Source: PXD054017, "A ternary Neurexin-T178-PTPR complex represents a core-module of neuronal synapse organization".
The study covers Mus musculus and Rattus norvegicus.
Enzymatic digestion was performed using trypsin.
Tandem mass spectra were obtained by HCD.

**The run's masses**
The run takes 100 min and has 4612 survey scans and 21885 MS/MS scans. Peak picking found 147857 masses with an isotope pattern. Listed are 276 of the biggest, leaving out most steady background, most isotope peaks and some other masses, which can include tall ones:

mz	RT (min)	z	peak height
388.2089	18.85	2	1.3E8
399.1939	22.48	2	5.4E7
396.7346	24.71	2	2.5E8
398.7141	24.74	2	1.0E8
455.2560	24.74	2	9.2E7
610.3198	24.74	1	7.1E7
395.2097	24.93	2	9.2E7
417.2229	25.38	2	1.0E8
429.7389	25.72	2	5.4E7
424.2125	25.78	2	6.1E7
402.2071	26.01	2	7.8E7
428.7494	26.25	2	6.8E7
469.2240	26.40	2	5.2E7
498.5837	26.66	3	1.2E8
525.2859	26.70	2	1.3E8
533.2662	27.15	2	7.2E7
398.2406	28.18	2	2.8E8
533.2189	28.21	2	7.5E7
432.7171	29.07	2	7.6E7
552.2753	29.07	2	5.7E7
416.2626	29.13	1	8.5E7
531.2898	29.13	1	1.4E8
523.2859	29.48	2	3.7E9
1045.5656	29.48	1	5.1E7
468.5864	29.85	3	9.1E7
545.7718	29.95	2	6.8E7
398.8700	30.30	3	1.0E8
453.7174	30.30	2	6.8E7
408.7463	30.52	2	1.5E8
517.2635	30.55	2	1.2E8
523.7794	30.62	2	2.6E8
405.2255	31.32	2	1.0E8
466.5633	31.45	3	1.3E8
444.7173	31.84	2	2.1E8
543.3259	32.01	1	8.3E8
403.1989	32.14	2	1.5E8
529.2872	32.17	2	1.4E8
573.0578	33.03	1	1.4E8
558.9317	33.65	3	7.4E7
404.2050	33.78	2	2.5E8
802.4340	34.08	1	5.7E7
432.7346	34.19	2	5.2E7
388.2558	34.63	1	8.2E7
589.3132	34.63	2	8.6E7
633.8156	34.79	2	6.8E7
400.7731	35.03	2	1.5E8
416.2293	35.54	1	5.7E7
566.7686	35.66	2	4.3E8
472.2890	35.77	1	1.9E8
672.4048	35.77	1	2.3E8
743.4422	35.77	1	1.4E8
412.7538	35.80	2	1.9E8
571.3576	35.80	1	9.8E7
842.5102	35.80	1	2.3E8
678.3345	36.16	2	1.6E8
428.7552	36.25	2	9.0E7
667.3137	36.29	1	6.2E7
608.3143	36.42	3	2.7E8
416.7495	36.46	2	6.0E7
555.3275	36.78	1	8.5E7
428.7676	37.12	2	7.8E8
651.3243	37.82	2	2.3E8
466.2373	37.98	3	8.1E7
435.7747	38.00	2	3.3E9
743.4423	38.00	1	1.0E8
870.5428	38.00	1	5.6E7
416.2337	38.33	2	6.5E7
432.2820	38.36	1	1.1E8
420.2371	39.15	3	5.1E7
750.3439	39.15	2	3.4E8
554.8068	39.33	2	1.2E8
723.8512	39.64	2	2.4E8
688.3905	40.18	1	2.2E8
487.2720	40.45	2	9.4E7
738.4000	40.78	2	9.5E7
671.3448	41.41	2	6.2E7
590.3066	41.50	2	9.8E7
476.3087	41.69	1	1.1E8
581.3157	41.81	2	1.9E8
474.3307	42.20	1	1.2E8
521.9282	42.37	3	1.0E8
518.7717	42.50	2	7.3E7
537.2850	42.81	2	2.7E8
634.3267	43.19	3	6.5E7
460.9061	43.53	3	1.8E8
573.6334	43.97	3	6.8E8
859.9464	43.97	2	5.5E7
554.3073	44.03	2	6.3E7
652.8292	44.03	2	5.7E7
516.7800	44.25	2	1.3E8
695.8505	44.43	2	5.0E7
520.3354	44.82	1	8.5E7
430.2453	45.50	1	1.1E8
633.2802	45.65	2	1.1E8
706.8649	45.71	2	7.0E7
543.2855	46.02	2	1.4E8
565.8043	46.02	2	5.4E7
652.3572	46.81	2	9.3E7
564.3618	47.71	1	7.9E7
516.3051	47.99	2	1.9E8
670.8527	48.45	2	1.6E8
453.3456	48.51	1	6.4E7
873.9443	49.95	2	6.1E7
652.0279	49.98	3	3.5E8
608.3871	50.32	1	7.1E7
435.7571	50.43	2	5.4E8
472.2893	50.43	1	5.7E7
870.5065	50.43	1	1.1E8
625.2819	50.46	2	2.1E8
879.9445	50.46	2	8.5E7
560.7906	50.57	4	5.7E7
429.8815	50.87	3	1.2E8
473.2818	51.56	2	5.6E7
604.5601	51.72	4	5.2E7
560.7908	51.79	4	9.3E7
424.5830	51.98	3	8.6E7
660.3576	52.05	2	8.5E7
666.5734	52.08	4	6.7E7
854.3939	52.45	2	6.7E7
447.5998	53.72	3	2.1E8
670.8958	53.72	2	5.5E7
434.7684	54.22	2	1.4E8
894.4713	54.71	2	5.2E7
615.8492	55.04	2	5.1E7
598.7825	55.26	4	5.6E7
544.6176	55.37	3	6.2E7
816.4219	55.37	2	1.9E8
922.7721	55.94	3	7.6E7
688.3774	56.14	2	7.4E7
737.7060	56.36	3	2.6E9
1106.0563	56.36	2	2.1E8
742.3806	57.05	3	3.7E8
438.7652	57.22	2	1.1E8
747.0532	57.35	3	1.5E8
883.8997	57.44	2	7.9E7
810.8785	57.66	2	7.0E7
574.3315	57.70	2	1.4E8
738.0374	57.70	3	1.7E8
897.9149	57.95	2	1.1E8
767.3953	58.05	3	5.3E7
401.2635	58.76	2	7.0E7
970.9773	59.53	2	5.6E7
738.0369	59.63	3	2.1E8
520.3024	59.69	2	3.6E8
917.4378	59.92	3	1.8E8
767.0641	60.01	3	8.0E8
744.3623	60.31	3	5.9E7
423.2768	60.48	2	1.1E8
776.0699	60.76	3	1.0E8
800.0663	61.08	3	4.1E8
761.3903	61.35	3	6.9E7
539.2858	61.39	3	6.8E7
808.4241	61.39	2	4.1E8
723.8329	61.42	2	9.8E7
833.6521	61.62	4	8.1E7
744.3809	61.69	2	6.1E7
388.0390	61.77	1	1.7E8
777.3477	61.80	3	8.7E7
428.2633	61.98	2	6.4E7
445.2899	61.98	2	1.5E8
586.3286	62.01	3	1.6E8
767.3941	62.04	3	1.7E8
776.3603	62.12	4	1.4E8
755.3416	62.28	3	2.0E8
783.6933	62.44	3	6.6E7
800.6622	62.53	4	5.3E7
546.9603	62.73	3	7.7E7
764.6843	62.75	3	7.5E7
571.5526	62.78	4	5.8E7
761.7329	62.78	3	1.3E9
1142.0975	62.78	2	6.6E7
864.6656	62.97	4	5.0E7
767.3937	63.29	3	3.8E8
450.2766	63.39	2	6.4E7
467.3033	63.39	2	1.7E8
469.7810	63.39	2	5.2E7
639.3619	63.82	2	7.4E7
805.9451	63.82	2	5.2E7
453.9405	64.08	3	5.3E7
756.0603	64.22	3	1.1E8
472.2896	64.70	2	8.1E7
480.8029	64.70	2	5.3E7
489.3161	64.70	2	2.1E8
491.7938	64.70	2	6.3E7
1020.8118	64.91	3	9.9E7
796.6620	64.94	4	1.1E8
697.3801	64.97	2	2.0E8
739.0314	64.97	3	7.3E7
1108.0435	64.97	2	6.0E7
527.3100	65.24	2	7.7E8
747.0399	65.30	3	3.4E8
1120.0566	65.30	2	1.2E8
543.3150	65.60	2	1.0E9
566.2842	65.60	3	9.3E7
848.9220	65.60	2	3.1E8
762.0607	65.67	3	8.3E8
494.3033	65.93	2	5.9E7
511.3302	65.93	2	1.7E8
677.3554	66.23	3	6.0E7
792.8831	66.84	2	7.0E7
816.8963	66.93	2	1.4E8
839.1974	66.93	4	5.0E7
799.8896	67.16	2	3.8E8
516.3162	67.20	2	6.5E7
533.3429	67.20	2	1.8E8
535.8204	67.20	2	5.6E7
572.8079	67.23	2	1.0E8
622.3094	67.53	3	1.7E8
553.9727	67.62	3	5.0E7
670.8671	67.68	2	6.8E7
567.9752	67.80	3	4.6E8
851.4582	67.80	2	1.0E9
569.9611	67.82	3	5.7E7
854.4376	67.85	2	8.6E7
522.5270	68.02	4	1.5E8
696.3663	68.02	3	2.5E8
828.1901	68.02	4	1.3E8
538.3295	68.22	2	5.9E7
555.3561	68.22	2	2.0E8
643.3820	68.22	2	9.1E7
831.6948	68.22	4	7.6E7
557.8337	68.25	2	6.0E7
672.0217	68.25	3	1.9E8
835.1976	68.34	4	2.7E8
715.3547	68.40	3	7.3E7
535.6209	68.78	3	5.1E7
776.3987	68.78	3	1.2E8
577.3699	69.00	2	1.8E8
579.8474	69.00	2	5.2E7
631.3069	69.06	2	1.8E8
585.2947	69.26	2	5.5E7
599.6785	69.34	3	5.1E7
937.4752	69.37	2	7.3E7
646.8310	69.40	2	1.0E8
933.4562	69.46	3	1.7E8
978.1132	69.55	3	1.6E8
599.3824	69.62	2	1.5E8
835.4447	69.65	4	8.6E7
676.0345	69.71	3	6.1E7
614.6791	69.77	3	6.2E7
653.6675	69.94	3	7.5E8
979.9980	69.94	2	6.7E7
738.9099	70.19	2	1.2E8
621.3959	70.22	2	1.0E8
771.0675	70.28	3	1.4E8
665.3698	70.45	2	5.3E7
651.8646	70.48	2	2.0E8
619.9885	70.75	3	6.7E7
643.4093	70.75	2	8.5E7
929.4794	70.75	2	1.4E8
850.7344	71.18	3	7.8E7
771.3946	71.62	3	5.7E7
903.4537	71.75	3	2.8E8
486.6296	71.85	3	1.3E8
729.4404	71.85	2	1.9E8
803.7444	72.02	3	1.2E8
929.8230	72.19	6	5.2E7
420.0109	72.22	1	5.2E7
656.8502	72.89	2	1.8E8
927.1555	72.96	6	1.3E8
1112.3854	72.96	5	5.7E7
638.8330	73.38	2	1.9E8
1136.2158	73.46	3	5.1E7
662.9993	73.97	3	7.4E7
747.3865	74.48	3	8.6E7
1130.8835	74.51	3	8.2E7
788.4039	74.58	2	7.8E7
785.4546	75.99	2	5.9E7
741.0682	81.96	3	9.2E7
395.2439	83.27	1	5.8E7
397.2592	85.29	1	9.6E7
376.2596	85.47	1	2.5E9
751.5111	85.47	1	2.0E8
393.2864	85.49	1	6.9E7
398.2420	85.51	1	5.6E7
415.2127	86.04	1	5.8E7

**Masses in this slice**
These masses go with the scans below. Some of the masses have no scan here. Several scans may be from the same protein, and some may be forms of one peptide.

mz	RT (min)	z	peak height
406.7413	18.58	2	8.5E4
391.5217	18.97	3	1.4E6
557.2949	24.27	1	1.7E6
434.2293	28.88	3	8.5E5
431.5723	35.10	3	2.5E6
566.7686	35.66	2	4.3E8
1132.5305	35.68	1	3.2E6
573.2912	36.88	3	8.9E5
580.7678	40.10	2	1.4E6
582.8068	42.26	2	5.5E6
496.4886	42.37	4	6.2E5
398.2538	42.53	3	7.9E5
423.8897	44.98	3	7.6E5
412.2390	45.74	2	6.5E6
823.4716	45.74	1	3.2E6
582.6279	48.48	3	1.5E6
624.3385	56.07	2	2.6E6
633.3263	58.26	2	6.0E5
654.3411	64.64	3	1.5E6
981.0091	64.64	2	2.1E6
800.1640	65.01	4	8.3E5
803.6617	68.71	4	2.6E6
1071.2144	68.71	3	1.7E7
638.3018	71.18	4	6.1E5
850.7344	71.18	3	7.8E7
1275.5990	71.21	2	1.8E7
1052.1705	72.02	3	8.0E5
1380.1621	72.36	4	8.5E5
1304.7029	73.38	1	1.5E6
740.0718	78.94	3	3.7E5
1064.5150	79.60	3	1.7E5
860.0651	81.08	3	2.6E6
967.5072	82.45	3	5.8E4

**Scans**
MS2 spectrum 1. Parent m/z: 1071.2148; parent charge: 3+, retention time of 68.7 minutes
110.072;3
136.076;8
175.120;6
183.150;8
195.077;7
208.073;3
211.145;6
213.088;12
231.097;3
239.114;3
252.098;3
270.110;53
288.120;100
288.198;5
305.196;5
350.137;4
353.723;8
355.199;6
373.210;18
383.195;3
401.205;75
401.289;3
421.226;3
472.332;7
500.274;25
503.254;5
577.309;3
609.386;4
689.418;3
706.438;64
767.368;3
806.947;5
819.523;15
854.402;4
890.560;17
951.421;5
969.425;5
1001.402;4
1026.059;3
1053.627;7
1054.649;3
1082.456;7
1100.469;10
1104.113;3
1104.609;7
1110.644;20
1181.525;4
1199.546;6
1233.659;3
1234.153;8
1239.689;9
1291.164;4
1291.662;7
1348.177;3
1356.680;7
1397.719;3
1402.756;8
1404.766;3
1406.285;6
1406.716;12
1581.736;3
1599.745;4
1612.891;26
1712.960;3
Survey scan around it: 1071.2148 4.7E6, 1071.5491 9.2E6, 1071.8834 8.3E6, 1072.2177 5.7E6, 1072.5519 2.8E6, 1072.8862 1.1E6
Fragment annotation: immonium H = 110.072, immonium Y = 136.076, y1 = 175.120, internal PI-28 = 183.150, internal PI = 211.145, b2-18 = 213.088, b2 = 231.097, internal TH = 239.114, b3-18 = 270.110, b3 = 288.120, y5^2 = 305.196, internal YEG = 350.137, y6^2 = 353.723, a4 = 373.210, b4-18 = 383.195, b4 = 401.205, y3 = 401.289, b5 = 500.274, internal PIYE = 503.254, y5 = 609.386, y6-17 = 689.418, y6 = 706.438, y14^2 = 806.947, y7 = 819.523, y8 = 890.560, y18^2 = 1026.059, y9 = 1053.627, y20^2 = 1104.113, y20^2 iso1 = 1104.609, y10 = 1110.644, y11 = 1239.689, y24^2 = 1291.164, y24^2 iso1 = 1291.662, y25-17^2 = 1348.177, y25^2 = 1356.680, y12 = 1402.756, b16-18 = 1581.736, b16 = 1599.745, y14 = 1612.891
Leading candidate: (+27.99)-TTGIVMDSGDGVTHTVPIYEGYALPHAILR
Chance of being right: 90%
Competing matches: none close
Protein: Actin, cytoplasmic 2 (Actg1, P63260, Mus musculus) (or a close relative)

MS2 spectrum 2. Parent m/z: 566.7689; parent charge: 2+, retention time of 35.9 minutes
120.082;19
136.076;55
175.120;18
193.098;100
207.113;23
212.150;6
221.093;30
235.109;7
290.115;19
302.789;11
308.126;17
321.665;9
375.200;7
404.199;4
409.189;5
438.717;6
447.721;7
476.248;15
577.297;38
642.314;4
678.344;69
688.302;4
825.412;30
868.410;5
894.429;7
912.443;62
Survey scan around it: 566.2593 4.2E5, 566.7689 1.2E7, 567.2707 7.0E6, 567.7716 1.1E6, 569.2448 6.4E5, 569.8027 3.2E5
Fragment annotation: immonium F = 120.082, immonium Y = 136.076, y1 = 175.120, a2 = 193.098, internal SF-28 = 207.113, b2 = 221.093, internal SF = 235.109, b3-18 = 290.115, b3 = 308.126, y3 = 375.200, y8-18^2 = 447.721, y4 = 476.248, y5 = 577.297, y6 = 678.344, y7 = 825.412, y8-18 = 894.429, y8 = 912.443
Leading candidate: GYSFTTTAER
Chance of being right: 99%
Competing matches: none close
Protein: Actin, cytoplasmic 2 (Actg1, P63260, Mus musculus) (or a close relative)

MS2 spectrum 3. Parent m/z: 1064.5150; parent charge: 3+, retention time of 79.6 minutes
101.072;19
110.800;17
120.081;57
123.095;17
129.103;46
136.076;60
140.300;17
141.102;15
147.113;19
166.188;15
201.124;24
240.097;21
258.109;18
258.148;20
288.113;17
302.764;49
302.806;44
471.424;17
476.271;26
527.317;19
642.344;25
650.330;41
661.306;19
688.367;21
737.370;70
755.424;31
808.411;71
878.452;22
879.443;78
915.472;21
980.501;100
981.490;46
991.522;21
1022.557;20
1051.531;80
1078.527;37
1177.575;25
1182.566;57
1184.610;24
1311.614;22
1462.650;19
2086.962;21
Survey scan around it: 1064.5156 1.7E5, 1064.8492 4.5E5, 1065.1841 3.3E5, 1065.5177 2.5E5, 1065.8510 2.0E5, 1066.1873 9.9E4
Fragment annotation: immonium Q = 101.072, immonium F = 120.081, y1-18 = 129.103, immonium Y = 136.076, y1 = 147.113, a2 = 201.124, internal EQ-18 = 240.097, internal EQ = 258.109, y2-18 = 258.148, y4 = 476.271, internal IKEK(+27.99) = 527.317, b5 = 642.344, y6 = 650.330, y7 = 737.370, b6 = 755.424, y8 = 808.411, y9 = 879.443, b7 = 915.472, y10 = 980.501, y11 = 1051.531, b8 = 1078.527, b9 = 1177.575, y12 = 1182.566, y13 = 1311.614
Leading candidate: DIKEK(+27.99)LC(+57.02)YVALDFEQEMATAASSSSLEK
Chance of being right: 50%
Competing matches: DIK(+27.99)EKLC(+57.02)YVALDFEQEMATAASSSSLEK, probability 30%; (+27.99)-DIKEKLC(+57.02)YVALDFEQEMATAASSSSLEK, probability 5%
Too few site-determining ions to place the modification firmly.
Protein: Actin, cytoplasmic 2 (Actg1, P63260, Mus musculus) (or a close relative)

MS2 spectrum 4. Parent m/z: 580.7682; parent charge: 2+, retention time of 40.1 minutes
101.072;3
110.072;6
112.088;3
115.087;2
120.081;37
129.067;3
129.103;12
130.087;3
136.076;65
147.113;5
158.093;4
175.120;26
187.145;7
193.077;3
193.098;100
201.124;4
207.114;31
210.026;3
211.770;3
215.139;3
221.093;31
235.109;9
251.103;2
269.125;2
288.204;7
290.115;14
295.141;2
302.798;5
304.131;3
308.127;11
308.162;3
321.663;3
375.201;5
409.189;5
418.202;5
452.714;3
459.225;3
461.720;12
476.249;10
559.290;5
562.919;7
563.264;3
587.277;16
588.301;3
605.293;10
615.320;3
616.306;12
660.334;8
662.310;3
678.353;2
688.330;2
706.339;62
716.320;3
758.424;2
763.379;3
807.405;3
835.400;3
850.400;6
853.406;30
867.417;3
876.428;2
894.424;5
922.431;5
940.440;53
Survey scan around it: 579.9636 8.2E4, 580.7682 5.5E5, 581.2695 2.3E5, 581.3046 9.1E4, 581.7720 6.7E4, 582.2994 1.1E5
Against scan 2, this peptide measures about 28.00 Da heavier. Shared peaks include that scan's b2, b3, y1, y3 and y4. Moved by the same mass: that scan's y5 to 605.293, y6 to 706.339, y7 to 853.406, y8 to 940.440.
Fragment annotation: immonium R-17 = 112.088, immonium F = 120.081, immonium Y = 136.076, y1-17 = 158.093, y1 = 175.120, a2 = 193.098, internal SF-28 = 207.114, b2 = 221.093, internal SF = 235.109, internal YS = 251.103, b3-18 = 290.115, b3 = 308.127, y3 = 375.201, y7-18^2 = 418.202, y4-17 = 459.225, y8-18^2 = 461.720, y4 = 476.249, y5-18 = 587.277, y5 = 605.293, y6-18 = 688.330, y6 = 706.339, y7-18 = 835.400, y7 = 853.406, y8-18 = 922.431, y8 = 940.440
Leading candidate: GYSFTT(+27.99)TAER
Chance of being right: 85%
Competing matches: none close
Protein: Actin, cytoplasmic 2 (Actg1, P63260, Mus musculus) (or a close relative)

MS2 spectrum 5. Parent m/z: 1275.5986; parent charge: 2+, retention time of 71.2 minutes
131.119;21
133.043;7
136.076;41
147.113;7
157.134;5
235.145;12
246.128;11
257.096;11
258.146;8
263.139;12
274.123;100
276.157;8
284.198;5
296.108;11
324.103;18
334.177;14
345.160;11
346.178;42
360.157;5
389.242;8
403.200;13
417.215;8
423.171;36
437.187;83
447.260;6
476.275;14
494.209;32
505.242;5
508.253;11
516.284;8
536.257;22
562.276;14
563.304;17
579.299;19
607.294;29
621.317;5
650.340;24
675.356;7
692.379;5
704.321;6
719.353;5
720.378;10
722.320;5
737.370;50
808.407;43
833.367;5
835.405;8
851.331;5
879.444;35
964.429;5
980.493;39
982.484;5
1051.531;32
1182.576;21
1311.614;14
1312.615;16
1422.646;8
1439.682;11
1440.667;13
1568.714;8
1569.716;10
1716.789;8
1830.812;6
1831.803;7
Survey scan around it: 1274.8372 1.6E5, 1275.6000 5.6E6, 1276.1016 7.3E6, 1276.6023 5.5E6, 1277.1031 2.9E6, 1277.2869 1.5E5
Fragment annotation: immonium C(cam) = 133.043, immonium Y = 136.076, y1 = 147.113, internal YV-28 = 235.145, a2 = 246.128, y2-18 = 258.146, internal YV = 263.139, b2 = 274.123, y2 = 276.157, internal VAL = 284.198, internal C(+57.02)Y-28 = 296.108, internal C(+57.02)Y = 324.103, internal YVA = 334.177, y3 = 389.242, internal C(+57.02)YV = 423.171, b3 = 437.187, internal YVAL = 447.260, y4 = 476.275, internal C(+57.02)YVA = 494.209, b4 = 536.257, y5 = 563.304, a5 = 579.299, b5 = 607.294, y6 = 650.340, a6 = 692.379, b6 = 720.378, y7 = 737.370, y8 = 808.407, b7 = 835.405, y9 = 879.444, y10 = 980.493, b8 = 982.484, y11 = 1051.531, y12 = 1182.576, y13 = 1311.614, y13 iso1 = 1312.615, y14-17 = 1422.646, y14 = 1439.682, y15 = 1568.714, y15 iso1 = 1569.716, y17 = 1830.812, y17 iso1 = 1831.803
Leading candidate: LC(+57.02)YVALDFEQEMATAASSSSLEK
Chance of being right: 99%
Competing matches: none close
Protein: Actin, cytoplasmic 2 (Actg1, P63260, Mus musculus) (or a close relative)

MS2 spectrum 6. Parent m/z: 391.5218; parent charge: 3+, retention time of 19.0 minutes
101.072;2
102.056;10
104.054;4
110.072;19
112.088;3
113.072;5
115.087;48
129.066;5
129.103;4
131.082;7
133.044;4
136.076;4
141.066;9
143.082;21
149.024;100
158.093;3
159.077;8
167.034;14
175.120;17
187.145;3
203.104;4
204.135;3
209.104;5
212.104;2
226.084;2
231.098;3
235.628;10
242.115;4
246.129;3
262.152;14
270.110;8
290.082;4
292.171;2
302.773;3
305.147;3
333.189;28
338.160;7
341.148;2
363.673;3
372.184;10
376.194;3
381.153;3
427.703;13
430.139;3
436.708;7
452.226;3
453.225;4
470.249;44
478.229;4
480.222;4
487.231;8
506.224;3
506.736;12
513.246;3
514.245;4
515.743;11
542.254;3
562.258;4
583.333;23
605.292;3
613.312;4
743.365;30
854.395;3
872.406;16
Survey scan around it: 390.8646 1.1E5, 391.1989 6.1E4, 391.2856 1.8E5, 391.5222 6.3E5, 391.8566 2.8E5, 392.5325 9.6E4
Fragment annotation: internal AG-28 = 101.072, immonium E = 102.056, immonium H = 110.072, immonium R-17 = 112.088, a2 = 115.087, internal AG = 129.066, internal GT-28 = 131.082, immonium C(cam) = 133.044, internal GT-18 = 141.066, b2 = 143.082, y1-17 = 158.093, internal GT = 159.077, y1 = 175.120, internal TE-28 = 203.104, internal HA = 209.104, internal TE = 231.098, y4^2 = 235.628, y2 = 262.152, internal EC(+57.02) = 290.082, y5^2 = 292.171, y3 = 333.189, y6-17^2 = 363.673, y6^2 = 372.184, y7-18^2 = 427.703, y7^2 = 436.708, y4-17 = 453.225, y4 = 470.249, y8-18^2 = 478.229, y8^2 = 487.231, y9-18^2 = 506.736, y9^2 = 515.743, y10-18^2 = 542.254, y5 = 583.333, y6 = 743.365, y7-18 = 854.395, y7 = 872.406
Leading candidate: AAGTEC(+57.02)LHASR
Chance of being right: 99%
Competing matches: none close
Protein: Acylglycerol kinase, mitochondrial (Agk, D3Z9L0, Rattus norvegicus)

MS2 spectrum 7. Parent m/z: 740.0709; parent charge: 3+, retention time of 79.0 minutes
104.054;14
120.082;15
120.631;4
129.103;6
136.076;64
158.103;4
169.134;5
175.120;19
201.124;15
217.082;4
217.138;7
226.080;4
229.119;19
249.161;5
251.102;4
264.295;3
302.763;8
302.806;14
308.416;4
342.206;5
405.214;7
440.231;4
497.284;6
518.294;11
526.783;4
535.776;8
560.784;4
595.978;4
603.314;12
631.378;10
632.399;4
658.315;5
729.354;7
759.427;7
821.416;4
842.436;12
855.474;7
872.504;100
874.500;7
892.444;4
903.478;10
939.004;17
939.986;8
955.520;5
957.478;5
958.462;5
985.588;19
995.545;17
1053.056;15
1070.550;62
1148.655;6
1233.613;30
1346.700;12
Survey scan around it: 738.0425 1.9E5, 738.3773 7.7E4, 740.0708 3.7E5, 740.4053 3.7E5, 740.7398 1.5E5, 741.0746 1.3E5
Fragment annotation: no ion series assigned
Leading candidate: unidentified

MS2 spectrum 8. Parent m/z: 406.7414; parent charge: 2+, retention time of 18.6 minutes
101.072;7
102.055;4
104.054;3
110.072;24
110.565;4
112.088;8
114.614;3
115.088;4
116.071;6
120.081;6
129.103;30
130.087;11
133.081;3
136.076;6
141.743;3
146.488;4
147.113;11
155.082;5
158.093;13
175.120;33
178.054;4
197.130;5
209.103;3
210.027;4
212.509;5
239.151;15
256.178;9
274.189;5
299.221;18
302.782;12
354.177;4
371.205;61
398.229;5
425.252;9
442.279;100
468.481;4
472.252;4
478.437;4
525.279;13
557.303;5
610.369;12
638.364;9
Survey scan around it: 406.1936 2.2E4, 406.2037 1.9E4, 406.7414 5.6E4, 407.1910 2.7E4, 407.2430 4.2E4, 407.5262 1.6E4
Fragment annotation: immonium R-17 = 112.088, internal PG = 155.082, y1-17 = 158.093, y1 = 175.120, b2-17 = 239.151, b2 = 256.178, b3-17 = 354.177, b3 = 371.205, parent-17^2 = 398.229, y4-17 = 425.252, y4 = 442.279, b5 = 525.279, y5 = 557.303, a6 = 610.369, b6 = 638.364
Leading candidate: VRDPGLR
Chance of being right: 90%
Competing matches: none close
Protein: Acylglycerol kinase, mitochondrial (Agk, D3Z9L0, Rattus norvegicus)

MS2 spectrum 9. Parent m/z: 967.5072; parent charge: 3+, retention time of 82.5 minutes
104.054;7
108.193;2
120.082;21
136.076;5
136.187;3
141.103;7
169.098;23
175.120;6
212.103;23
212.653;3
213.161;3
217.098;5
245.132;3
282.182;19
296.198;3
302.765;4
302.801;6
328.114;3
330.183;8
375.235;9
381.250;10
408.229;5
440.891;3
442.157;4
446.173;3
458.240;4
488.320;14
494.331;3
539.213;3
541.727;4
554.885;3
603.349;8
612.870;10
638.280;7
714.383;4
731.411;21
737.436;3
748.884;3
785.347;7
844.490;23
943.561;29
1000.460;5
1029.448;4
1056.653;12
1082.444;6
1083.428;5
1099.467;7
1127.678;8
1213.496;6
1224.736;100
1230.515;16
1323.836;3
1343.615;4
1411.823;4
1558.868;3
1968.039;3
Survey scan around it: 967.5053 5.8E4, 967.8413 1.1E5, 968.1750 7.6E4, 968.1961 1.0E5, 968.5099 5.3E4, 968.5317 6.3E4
Fragment annotation: immonium M = 104.054, immonium F = 120.082, internal PA-28 = 141.103, internal PA = 169.098, y1 = 175.120, internal PN = 212.103, internal IV = 213.161, internal MI = 245.132, internal PAI = 282.182, b3 = 328.114, y3 = 375.235, internal VPAI = 381.250, internal PNPV = 408.229, b4 = 442.157, internal NEAM = 446.173, internal NPVF = 458.240, y4 = 488.320, internal PAIVL = 494.331, b5 = 539.213, y5 = 603.349, y11^2 = 612.870, b6 = 638.280, y6-17 = 714.383, y6 = 731.411, b7 = 785.347, y7 = 844.490, y8 = 943.561, y9 = 1056.653, b10-17 = 1082.444, b10 = 1099.467, y10 = 1127.678, b11-17 = 1213.496, y11 = 1224.736, b11 = 1230.515, b12 = 1343.615
Leading candidate: DDPNPVFNEAMIFSVPAIVLQDLSLR
Chance of being right: 99%
Competing matches: none close
Protein: Synaptotagmin-12 (Syt12, Q920N7, Mus musculus)

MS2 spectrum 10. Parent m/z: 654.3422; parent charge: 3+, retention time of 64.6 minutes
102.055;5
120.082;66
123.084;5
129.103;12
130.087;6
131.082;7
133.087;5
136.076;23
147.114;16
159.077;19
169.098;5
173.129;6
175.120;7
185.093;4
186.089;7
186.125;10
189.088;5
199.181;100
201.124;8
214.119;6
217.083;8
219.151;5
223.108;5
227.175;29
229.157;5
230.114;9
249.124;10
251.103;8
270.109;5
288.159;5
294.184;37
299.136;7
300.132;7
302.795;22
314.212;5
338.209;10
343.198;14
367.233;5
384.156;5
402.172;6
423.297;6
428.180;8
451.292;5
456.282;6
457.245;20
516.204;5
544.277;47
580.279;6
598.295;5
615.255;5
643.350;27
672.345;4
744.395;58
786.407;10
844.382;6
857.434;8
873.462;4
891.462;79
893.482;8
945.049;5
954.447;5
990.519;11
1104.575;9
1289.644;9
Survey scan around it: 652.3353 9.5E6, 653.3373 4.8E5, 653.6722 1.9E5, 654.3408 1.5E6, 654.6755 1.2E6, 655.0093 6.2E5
Fragment annotation: immonium E = 102.055, immonium F = 120.082, y1-18 = 129.103, y1-17 = 130.087, internal SA-28 = 131.082, immonium Y = 136.076, y1 = 147.114, internal SA = 159.077, internal IS-28 = 173.129, internal AN = 186.089, internal NV-28 = 186.125, internal SE-28 = 189.088, a2 = 199.181, internal IS = 201.124, internal NV = 214.119, internal SE = 217.083, internal SY-28 = 223.108, b2 = 227.175, internal SAA = 230.114, internal FT = 249.124, internal SY = 251.103, y2 = 294.184, internal GGAN = 300.132, b3 = 314.212, internal ISAA = 343.198, b4-18 = 367.233, b5 = 456.282, y3 = 457.245, y4 = 544.277, y5 = 643.350, b7 = 672.345, y6 = 744.395, b9 = 786.407, b10 = 857.434, y7-18 = 873.462, y7 = 891.462, b11-17 = 954.447, y8 = 990.519, y9 = 1104.575, y12 = 1289.644
Leading candidate: IISAASEGGANVFTVSYFK
Chance of being right: 99%
Competing matches: none close
Protein: Aspartate--tRNA ligase, cytoplasmic (Dars1, P15178, Rattus norvegicus)

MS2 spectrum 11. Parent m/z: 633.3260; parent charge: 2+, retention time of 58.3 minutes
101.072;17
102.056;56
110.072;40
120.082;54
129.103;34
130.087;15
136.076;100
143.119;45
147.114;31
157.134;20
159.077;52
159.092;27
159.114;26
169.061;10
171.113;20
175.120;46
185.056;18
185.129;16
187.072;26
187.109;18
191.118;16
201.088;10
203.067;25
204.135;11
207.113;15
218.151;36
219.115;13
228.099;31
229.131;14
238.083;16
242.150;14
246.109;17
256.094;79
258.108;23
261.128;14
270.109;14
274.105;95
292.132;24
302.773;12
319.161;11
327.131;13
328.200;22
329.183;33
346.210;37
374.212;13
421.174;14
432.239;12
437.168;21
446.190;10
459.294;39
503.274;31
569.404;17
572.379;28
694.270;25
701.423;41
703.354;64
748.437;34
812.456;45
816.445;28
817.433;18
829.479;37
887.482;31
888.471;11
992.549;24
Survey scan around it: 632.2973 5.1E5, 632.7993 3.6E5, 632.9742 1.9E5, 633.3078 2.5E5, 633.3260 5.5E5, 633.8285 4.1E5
Fragment annotation: immonium Q = 101.072, immonium E = 102.056, y1-18 = 129.103, y1-17 = 130.087, immonium Y = 136.076, y1 = 147.114, internal SA = 159.077, b2-18 = 185.056, b2 = 203.067, y2 = 218.151, internal LQ = 242.150, a3 = 246.109, b3-18 = 256.094, internal QE = 258.108, b3 = 274.105, internal YQ = 292.132, y3-18 = 328.200, y3-17 = 329.183, y3 = 346.210, internal YQE = 421.174, b4 = 437.168, y4 = 459.294, y5 = 572.379, b6 = 694.270, y6 = 701.423, y7-17 = 812.456, y7 = 829.479, y8 = 992.549
Leading candidate: (+27.99)-SSAYQELLQAK
Chance of being right: 85%
Competing matches: none close
Protein: Regulator of G-protein signaling 7 (Rgs7, P49803, Rattus norvegicus)

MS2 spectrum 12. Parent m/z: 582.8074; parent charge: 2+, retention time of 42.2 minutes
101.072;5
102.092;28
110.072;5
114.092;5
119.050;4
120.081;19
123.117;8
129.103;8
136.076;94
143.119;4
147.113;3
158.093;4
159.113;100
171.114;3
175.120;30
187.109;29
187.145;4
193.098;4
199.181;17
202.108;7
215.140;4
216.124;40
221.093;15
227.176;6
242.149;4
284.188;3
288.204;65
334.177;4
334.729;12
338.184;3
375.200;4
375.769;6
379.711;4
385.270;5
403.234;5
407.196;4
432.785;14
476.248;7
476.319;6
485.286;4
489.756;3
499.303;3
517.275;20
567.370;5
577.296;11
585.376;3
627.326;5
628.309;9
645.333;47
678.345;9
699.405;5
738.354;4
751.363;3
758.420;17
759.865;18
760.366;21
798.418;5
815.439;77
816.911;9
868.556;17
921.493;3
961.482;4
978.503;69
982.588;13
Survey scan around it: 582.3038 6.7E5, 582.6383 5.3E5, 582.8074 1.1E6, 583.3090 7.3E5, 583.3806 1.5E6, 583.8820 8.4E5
Fragment annotation: immonium Q = 101.072, immonium Y = 136.076, internal GL-28 = 143.119, y1-17 = 158.093, a2 = 159.113, internal GL = 171.114, y1 = 175.120, b2 = 187.109, internal YG-28 = 193.098, internal YG = 221.093, internal LQ = 242.149, y2 = 288.204, internal YGL = 334.177, y6^2 = 379.711, y3 = 403.234, b4 = 407.196, y8^2 = 489.756, y4 = 517.275, y5-18 = 627.326, y5-17 = 628.309, y5 = 645.333, y6 = 758.420, y7-17 = 798.418, y7 = 815.439, y8-17 = 961.482, y8 = 978.503
Leading candidate: SVYGLQNDIR
Chance of being right: 99%
Competing matches: none close
Protein: Regulator of G-protein signaling 7 (Rgs7, P49803, Rattus norvegicus)

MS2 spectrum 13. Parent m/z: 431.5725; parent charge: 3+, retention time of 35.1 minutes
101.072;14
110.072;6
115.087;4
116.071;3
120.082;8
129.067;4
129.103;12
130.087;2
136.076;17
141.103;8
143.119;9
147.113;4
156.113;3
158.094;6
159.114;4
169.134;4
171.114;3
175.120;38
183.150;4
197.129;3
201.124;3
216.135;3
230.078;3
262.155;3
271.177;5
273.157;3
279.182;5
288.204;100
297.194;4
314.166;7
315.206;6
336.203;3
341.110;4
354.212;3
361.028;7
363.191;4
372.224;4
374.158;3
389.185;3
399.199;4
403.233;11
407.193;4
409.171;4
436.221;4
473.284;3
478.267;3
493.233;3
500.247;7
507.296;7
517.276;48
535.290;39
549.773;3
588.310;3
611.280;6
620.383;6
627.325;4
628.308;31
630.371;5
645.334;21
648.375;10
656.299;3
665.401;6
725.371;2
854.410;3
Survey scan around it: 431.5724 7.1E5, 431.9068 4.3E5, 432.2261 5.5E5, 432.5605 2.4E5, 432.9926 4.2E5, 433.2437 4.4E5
Relative to scan 12, the neutral mass is about 128.10 Da heavier. The peaks in common include that scan's y1, y2, y3, y4 and y5. Moved by the same mass: that scan's b2 to 315.206 (b3 here), b4 to 535.290 (b5 here).
Fragment annotation: immonium Q = 101.072, immonium Y = 136.076, internal GL-28 = 143.119, y1-17 = 158.094, internal GL = 171.114, y1 = 175.120, b2 = 216.135, internal ND = 230.078, y2-17 = 271.177, y2 = 288.204, b3-18 = 297.194, y5-18^2 = 314.166, b3 = 315.206, y3 = 403.233, internal SVYG = 407.193, b4 = 478.267, y4-17 = 500.247, a5 = 507.296, y4 = 517.276, b5 = 535.290, a6 = 620.383, y5-18 = 627.325, y5-17 = 628.308, y5 = 645.334, b6 = 648.375
Leading candidate: KSVYGLQNDIR
Chance of being right: 99%
Competing matches: none close
Protein: Regulator of G-protein signaling 7 (Rgs7, P49803, Rattus norvegicus)

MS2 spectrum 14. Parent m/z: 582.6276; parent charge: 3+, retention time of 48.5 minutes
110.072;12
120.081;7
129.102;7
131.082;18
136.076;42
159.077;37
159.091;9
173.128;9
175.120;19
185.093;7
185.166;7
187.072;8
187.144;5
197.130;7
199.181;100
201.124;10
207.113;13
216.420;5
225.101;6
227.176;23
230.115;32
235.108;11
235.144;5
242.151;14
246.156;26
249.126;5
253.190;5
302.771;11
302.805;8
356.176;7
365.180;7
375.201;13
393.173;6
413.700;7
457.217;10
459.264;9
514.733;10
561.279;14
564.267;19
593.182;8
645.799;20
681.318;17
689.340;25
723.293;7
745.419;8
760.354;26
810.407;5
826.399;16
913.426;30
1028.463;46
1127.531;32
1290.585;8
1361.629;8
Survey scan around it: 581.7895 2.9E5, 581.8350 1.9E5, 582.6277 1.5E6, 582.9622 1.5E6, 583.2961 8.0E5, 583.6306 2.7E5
Fragment annotation: b2^2 = 129.102, immonium W = 159.091, y1 = 175.120, y2 = 246.156, y12^2 = 645.799, y13^2 = 681.318, y12 = 1290.585, y13 = 1361.629
Leading candidate: KKGAAWEEPSSGNGTAR
Chance of being right: 25%
Competing matches: none close
Protein: Protein RCC2 (Rcc2, Q8BK67, Mus musculus), if the peptide is right

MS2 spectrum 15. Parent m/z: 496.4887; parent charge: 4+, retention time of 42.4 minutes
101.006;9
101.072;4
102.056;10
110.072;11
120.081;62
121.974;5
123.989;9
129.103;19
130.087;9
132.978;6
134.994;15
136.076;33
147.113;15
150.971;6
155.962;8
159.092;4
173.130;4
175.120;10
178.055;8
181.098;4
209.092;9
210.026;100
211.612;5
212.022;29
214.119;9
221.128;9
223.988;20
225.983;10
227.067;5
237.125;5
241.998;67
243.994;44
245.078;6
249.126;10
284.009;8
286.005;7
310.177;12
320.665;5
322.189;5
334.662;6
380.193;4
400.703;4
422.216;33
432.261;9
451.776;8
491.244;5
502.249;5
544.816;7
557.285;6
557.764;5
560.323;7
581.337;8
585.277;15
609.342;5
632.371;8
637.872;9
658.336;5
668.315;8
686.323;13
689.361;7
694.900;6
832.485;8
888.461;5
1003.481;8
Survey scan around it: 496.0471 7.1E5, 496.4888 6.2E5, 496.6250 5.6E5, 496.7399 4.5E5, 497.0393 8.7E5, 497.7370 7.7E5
Fragment annotation: immonium Q = 101.072, a1 = 102.056, immonium H = 110.072, immonium F = 120.081, y1-18 = 129.103, y1-17 = 130.087, immonium Y = 136.076, y1 = 147.113, b2-18 = 209.092, b4-18^2 = 211.612, y2 = 310.177, internal EHI = 380.193, y6-17^2 = 400.703, b4-18 = 422.216, y8^2 = 502.249, y9-18^2 = 557.764, y4 = 560.323, b5-18 = 585.277, b6-18 = 686.323, y5 = 689.361, y7 = 888.461, y8 = 1003.481
Leading candidate: EPGRYTFEDAQEHIYK
Chance of being right: 90%
Competing matches: none close
Protein: Regulator of G-protein signaling 7 (Rgs7, P49803, Rattus norvegicus)

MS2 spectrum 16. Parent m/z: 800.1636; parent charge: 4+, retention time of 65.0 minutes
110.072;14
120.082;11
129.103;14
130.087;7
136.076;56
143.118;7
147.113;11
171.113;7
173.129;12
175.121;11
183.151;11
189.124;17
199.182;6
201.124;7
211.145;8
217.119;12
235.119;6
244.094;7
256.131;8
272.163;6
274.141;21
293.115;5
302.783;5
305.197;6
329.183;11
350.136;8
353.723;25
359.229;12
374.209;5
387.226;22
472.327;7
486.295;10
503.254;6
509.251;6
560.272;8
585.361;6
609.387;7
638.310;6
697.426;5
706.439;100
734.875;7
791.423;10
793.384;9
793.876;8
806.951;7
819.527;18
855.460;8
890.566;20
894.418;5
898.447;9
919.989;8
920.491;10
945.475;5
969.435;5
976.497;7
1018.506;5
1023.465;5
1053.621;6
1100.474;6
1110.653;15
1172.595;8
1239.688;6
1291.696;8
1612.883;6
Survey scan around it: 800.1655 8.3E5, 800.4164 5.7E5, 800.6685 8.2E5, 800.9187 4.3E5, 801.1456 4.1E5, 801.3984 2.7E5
Fragment annotation: no ion series assigned
Leading candidate: not identified

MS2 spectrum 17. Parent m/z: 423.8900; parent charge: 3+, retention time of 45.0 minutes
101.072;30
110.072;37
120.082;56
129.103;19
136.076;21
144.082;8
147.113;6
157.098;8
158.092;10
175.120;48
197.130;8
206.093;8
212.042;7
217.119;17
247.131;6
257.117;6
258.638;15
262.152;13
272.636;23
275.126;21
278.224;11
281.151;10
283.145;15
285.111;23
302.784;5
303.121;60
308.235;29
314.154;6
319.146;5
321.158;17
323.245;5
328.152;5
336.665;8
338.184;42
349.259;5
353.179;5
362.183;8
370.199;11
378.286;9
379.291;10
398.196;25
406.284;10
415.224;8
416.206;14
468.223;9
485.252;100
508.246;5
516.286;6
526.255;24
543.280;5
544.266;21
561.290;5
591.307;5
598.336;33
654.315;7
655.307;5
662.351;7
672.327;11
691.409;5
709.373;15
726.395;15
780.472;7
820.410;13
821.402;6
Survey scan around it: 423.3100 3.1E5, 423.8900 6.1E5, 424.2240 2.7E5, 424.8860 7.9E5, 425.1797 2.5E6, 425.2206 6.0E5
Fragment annotation: immonium Q = 101.072, immonium H = 110.072, immonium F = 120.082, immonium Y = 136.076, y1-17 = 158.092, y1 = 175.120, b4^2 = 272.636, a2 = 275.126, b2-18 = 285.111, b2 = 303.121, y2-17 = 321.158, b5-17^2 = 328.152, b5^2 = 336.665, y2 = 338.184, b3-18 = 398.196, b3 = 416.206, y3-17 = 468.223, y3 = 485.252, b4-18 = 526.255, b4 = 544.266, y4 = 598.336, b5-18 = 654.315, b5 = 672.327, y5-17 = 709.373, y5 = 726.395
Leading candidate: (+27.99)-HHLQQLFYR
Chance of being right: 90%
Competing matches: none close
Protein: Zinc transporter ZIP6 (Slc39a6, Q4V887, Rattus norvegicus)

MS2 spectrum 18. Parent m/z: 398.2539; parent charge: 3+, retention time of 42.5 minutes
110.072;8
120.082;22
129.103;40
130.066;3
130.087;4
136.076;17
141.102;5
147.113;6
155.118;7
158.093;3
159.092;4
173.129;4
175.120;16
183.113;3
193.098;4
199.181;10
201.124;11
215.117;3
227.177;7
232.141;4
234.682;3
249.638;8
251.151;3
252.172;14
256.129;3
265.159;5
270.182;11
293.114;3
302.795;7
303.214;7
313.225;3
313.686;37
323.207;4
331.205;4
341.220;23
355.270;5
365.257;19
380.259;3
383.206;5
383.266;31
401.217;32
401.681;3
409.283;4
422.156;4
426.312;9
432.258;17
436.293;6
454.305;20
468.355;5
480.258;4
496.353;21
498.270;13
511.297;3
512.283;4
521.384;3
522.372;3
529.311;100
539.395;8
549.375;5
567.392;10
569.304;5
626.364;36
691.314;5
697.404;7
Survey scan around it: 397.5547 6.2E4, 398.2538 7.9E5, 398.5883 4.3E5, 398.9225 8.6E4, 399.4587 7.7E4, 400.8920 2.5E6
Fragment annotation: y1-18 = 129.103, y1-17 = 130.087, y1 = 147.113, internal II-28 = 199.181, internal II = 227.177, b2-18 = 252.172, y4^2 = 265.159, b2 = 270.182, y2 = 303.214, y5^2 = 313.686, a3 = 355.270, b3-18 = 365.257, internal PER = 383.206, b3 = 383.266, internal KIIA = 426.312, y3 = 432.258, a4 = 468.355, internal PPER = 480.258, b4 = 496.353, y4-18 = 511.297, y4-17 = 512.283, y4 = 529.311, a5 = 539.395, b5-18 = 549.375, b5 = 567.392, y5 = 626.364, y6 = 697.404
Leading candidate: (+27.99)-IKIIAPPERK
Chance of being right: 90%
Competing matches: none close
Protein: Actin, cytoplasmic 2 (Actg1, P63260, Mus musculus) (or a close relative)

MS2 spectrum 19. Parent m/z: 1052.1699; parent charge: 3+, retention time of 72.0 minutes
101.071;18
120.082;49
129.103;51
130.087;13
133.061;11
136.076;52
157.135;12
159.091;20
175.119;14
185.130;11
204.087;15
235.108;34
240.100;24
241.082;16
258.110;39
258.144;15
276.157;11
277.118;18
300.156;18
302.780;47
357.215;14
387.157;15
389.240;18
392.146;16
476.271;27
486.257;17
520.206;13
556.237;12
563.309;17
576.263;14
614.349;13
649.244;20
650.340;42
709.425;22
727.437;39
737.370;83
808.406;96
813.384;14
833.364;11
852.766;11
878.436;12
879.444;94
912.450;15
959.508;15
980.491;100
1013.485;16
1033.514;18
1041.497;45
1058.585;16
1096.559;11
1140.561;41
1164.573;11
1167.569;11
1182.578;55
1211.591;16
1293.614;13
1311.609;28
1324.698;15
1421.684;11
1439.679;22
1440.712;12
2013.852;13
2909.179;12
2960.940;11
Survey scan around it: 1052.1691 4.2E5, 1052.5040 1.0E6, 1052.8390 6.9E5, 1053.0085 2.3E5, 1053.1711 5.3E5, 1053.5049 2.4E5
Compared with scan 5, this peptide measures about 604.31 Da heavier. The peaks in common include scan 5's y6, y7, y8, y9, y10, y12, y13 and y14. Shifted by that mass: scan 5's b2 to 878.436 (b7 here), b3 to 1041.497 (b8 here), b4 to 1140.561 (b9 here), b5 to 1211.591 (b10 here), b6 to 1324.698 (b11 here).
Fragment annotation: immonium Q = 101.071, immonium F = 120.082, y1-18 = 129.103, y1-17 = 130.087, immonium Y = 136.076, internal AL-28 = 157.135, internal AL = 185.130, internal EQ-18 = 240.100, internal EQ = 258.110, y2-18 = 258.144, y2 = 276.157, internal FE = 277.118, internal ALD = 300.156, b3 = 357.215, y3 = 389.240, internal DFE = 392.146, y4 = 476.271, b4 = 486.257, internal DFEQ = 520.206, y5 = 563.309, b5 = 614.349, y6 = 650.340, b6-18 = 709.425, b6 = 727.437, y7 = 737.370, y8 = 808.406, b7 = 878.436, y9 = 879.444, y10 = 980.491, y11-18 = 1033.514, b8 = 1041.497, b9 = 1140.561, y12-18 = 1164.573, y12 = 1182.578, b10 = 1211.591, y13-18 = 1293.614, y13 = 1311.609, b11 = 1324.698, b12-18 = 1421.684, y14 = 1439.679
Leading candidate: DIKEKLC(+47.98)YVALDFEQEMATAASSSSLEK
Chance of being right: 90%
Competing matches: none close
Protein: Actin, cytoplasmic 2 (Actg1, P63260, Mus musculus) (or a close relative)

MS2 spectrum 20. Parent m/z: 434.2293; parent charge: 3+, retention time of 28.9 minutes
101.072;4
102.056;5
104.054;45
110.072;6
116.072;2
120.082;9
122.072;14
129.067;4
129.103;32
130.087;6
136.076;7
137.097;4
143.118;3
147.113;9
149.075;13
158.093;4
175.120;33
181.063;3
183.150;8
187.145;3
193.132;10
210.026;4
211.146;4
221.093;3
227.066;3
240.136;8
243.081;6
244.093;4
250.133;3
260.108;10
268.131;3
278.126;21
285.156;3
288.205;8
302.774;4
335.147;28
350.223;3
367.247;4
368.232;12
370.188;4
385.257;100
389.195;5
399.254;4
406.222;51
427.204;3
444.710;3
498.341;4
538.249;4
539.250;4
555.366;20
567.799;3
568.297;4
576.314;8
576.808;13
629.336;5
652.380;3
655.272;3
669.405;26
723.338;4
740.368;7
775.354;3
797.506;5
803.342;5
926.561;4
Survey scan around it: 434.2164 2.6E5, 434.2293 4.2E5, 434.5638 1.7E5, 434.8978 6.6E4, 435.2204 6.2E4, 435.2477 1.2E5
Fragment annotation: immonium Q = 101.072, immonium E = 102.056, immonium M = 104.054, y1-17 = 158.093, y1 = 175.120, internal IP-28 = 183.150, y3^2 = 193.132, internal IP = 211.146, b2-17 = 243.081, internal QD = 244.093, b2 = 260.108, internal NGI = 285.156, y2 = 288.205, y3-18 = 367.247, y3-17 = 368.232, y3 = 385.257, y7^2 = 399.254, y4 = 498.341, y5 = 555.366, y10-18^2 = 576.314, y10-17^2 = 576.808, y6-17 = 652.380, y6 = 669.405, y7 = 797.506, b7 = 803.342
Leading candidate: MQDEKNGIPIR
Chance of being right: 99%
Competing matches: none close
Protein: Regulator of G-protein signaling 7 (Rgs7, P49803, Rattus norvegicus)

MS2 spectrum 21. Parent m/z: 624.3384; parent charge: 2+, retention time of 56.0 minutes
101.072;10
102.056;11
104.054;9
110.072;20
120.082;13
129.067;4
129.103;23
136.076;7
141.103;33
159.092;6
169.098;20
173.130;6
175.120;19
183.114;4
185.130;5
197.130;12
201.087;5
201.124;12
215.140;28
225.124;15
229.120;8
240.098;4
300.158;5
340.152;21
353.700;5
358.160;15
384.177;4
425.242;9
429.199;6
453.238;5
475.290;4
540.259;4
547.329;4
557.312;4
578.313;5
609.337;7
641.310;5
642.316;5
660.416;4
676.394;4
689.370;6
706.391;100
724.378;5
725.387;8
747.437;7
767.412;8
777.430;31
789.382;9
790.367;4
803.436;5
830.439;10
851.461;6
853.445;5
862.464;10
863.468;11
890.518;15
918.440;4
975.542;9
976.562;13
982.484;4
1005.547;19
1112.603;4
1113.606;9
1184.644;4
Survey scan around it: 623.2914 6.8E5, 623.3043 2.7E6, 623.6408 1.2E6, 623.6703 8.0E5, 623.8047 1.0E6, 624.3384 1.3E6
Fragment annotation: a1 = 102.056, immonium Y = 136.076, internal AP-28 = 141.103, internal AP = 169.098, y1 = 175.120, internal LA = 185.130, internal LD-28 = 201.124, a2 = 215.140, b2-18 = 225.124, internal LD = 229.120, internal DLA = 300.158, b3-18 = 340.152, y6^2 = 353.700, b3 = 358.160, b4-18 = 453.238, y5 = 609.337, y6-17 = 689.370, y6 = 706.391, y7 = 777.430, y8 = 890.518, y9 = 1005.547
Leading candidate: ELDLAPYGTLR
Chance of being right: 99%
Competing matches: none close
Protein: Synaptotagmin-12 (Syt12, Q920N7, Mus musculus)

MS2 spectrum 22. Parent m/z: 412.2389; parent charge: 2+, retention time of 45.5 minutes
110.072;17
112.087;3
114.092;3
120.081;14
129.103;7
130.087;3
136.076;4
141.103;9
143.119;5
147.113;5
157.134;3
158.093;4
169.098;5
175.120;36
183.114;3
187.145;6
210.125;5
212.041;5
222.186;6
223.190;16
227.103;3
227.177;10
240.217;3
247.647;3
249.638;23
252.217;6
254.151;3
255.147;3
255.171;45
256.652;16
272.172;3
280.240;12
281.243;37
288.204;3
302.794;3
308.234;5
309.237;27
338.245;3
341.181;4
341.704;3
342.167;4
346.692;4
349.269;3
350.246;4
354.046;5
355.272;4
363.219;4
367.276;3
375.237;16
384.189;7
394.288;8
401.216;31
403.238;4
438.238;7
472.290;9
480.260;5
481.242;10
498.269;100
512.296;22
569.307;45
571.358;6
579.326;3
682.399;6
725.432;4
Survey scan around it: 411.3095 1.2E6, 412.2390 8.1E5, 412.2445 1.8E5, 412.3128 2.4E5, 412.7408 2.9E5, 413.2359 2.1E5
Fragment annotation: immonium R-17 = 112.087, a1 = 114.092, internal AP-28 = 141.103, y1-17 = 158.093, internal AP = 169.098, y1 = 175.120, internal PE = 227.103, a2 = 227.177, y4^2 = 249.638, b2 = 255.171, y3-17 = 384.189, y3 = 401.216, parent-18^2 = 403.238, y4-18 = 480.260, y4-17 = 481.242, y4 = 498.269, y5 = 569.307
Leading candidate: (+27.99)-IIAPPER
Chance of being right: 90%
Competing matches: none close
Protein: Actin, cytoplasmic 2 (Actg1, P63260, Mus musculus) (or a close relative)

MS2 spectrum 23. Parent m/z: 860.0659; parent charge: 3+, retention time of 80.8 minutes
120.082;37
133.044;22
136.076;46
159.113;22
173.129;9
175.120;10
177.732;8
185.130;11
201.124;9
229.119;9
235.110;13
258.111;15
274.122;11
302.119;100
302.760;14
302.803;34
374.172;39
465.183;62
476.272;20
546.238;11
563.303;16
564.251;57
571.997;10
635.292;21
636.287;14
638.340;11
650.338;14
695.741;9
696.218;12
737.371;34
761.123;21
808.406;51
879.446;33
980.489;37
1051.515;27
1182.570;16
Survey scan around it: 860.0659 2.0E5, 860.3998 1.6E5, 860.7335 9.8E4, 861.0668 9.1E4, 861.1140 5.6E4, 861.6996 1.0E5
Compared with scan 5, this peptide measures about 27.99 Da heavier. Shared peaks include scan 5's y5, y6, y7, y8, y9, y10, y11 and y12. Shifted by that mass: scan 5's b2 to 302.119, b3 to 465.183, b4 to 564.251, b5 to 635.292.
Fragment annotation: immonium F = 120.082, immonium C(cam) = 133.044, immonium Y = 136.076, internal SL-28 = 173.129, internal AL = 185.130, internal SL = 201.124, internal LD = 229.119, internal EQ = 258.111, a2 = 274.122, b2 = 302.119, b3 = 465.183, y4 = 476.272, b4-18 = 546.238, y5 = 563.303, b4 = 564.251, b5 = 635.292, y6 = 650.338, y7 = 737.371, y8 = 808.406, y9 = 879.446, y10 = 980.489, y11 = 1051.515, y12 = 1182.570
Leading candidate: (+27.99)-LC(+57.02)YVALDFEQEMATAASSSSLEK
Chance of being right: 90%
Competing matches: none close
Protein: Actin, cytoplasmic 2 (Actg1, P63260, Mus musculus) (or a close relative)

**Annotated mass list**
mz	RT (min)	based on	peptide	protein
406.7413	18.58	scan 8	VRDPGLR	Agk
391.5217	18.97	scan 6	AAGTEC(+57.02)LHASR	Agk
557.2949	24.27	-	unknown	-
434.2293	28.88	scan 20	MQDEKNGIPIR	Rgs7
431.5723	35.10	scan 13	KSVYGLQNDIR	Rgs7
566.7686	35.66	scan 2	GYSFTTTAER	Actg1 (or a close relative)
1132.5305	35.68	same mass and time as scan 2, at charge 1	GYSFTTTAER	Actg1 (or a close relative)
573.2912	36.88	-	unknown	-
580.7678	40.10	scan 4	GYSFTT(+27.99)TAER	Actg1 (or a close relative)
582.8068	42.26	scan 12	SVYGLQNDIR	Rgs7
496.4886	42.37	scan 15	EPGRYTFEDAQEHIYK	Rgs7
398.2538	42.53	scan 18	(+27.99)-IKIIAPPERK	Actg1 (or a close relative)
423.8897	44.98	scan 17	(+27.99)-HHLQQLFYR	Slc39a6
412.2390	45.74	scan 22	(+27.99)-IIAPPER	Actg1 (or a close relative)
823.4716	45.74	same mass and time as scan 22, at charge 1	(+27.99)-IIAPPER	Actg1 (or a close relative)
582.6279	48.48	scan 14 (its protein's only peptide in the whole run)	KKGAAWEEPSSGNGTAR (only a guess)	Rcc2, if the peptide is right (rests on one peptide)
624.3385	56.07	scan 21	ELDLAPYGTLR	Syt12
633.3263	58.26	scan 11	(+27.99)-SSAYQELLQAK	Rgs7
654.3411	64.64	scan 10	IISAASEGGANVFTVSYFK	Dars1
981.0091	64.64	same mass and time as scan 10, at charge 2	IISAASEGGANVFTVSYFK	Dars1
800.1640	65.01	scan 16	unknown	-
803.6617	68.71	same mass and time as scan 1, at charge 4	(+27.99)-TTGIVMDSGDGVTHTVPIYEGYALPHAILR	Actg1 (or a close relative)
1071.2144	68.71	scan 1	(+27.99)-TTGIVMDSGDGVTHTVPIYEGYALPHAILR	Actg1 (or a close relative)
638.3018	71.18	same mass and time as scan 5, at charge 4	LC(+57.02)YVALDFEQEMATAASSSSLEK	Actg1 (or a close relative)
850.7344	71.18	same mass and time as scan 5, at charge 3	LC(+57.02)YVALDFEQEMATAASSSSLEK	Actg1 (or a close relative)
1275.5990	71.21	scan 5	LC(+57.02)YVALDFEQEMATAASSSSLEK	Actg1 (or a close relative)
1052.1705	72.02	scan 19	DIKEKLC(+47.98)YVALDFEQEMATAASSSSLEK	Actg1 (or a close relative)
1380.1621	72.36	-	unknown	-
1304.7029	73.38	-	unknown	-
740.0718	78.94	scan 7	unknown	-
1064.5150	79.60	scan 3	DIKEK(+27.99)LC(+57.02)YVALDFEQEMATAASSSSLEK (site uncertain)	Actg1 (or a close relative)
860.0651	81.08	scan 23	(+27.99)-LC(+57.02)YVALDFEQEMATAASSSSLEK	Actg1 (or a close relative)
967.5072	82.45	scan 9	DDPNPVFNEAMIFSVPAIVLQDLSLR	Syt12

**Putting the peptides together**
- Scans 1, 2, 3, 4, 5, 18, 19, 22 and 23: 6 peptides of Actin, cytoplasmic 2 (Actg1, P63260, Mus musculus). These scans cover residues 148-177, 197-206, 211-238 and 327-336 of its 375 residues. Each could also come from a close relative.
- Scans 6 and 8: 2 peptides of Acylglycerol kinase, mitochondrial (Agk, D3Z9L0, Rattus norvegicus). These scans cover residues 421-438 of its 490 residues.
- Scans 9 and 21: 2 peptides of Synaptotagmin-12 (Syt12, Q920N7, Mus musculus). These scans cover residues 119-129 and 344-369 of its 421 residues.
- Scans 11, 12, 13, 15 and 20: 5 peptides of Regulator of G-protein signaling 7 (Rgs7, P49803, Rattus norvegicus). These scans cover residues 34-44, 228-238, 413-428 and 441-451 of its 477 residues.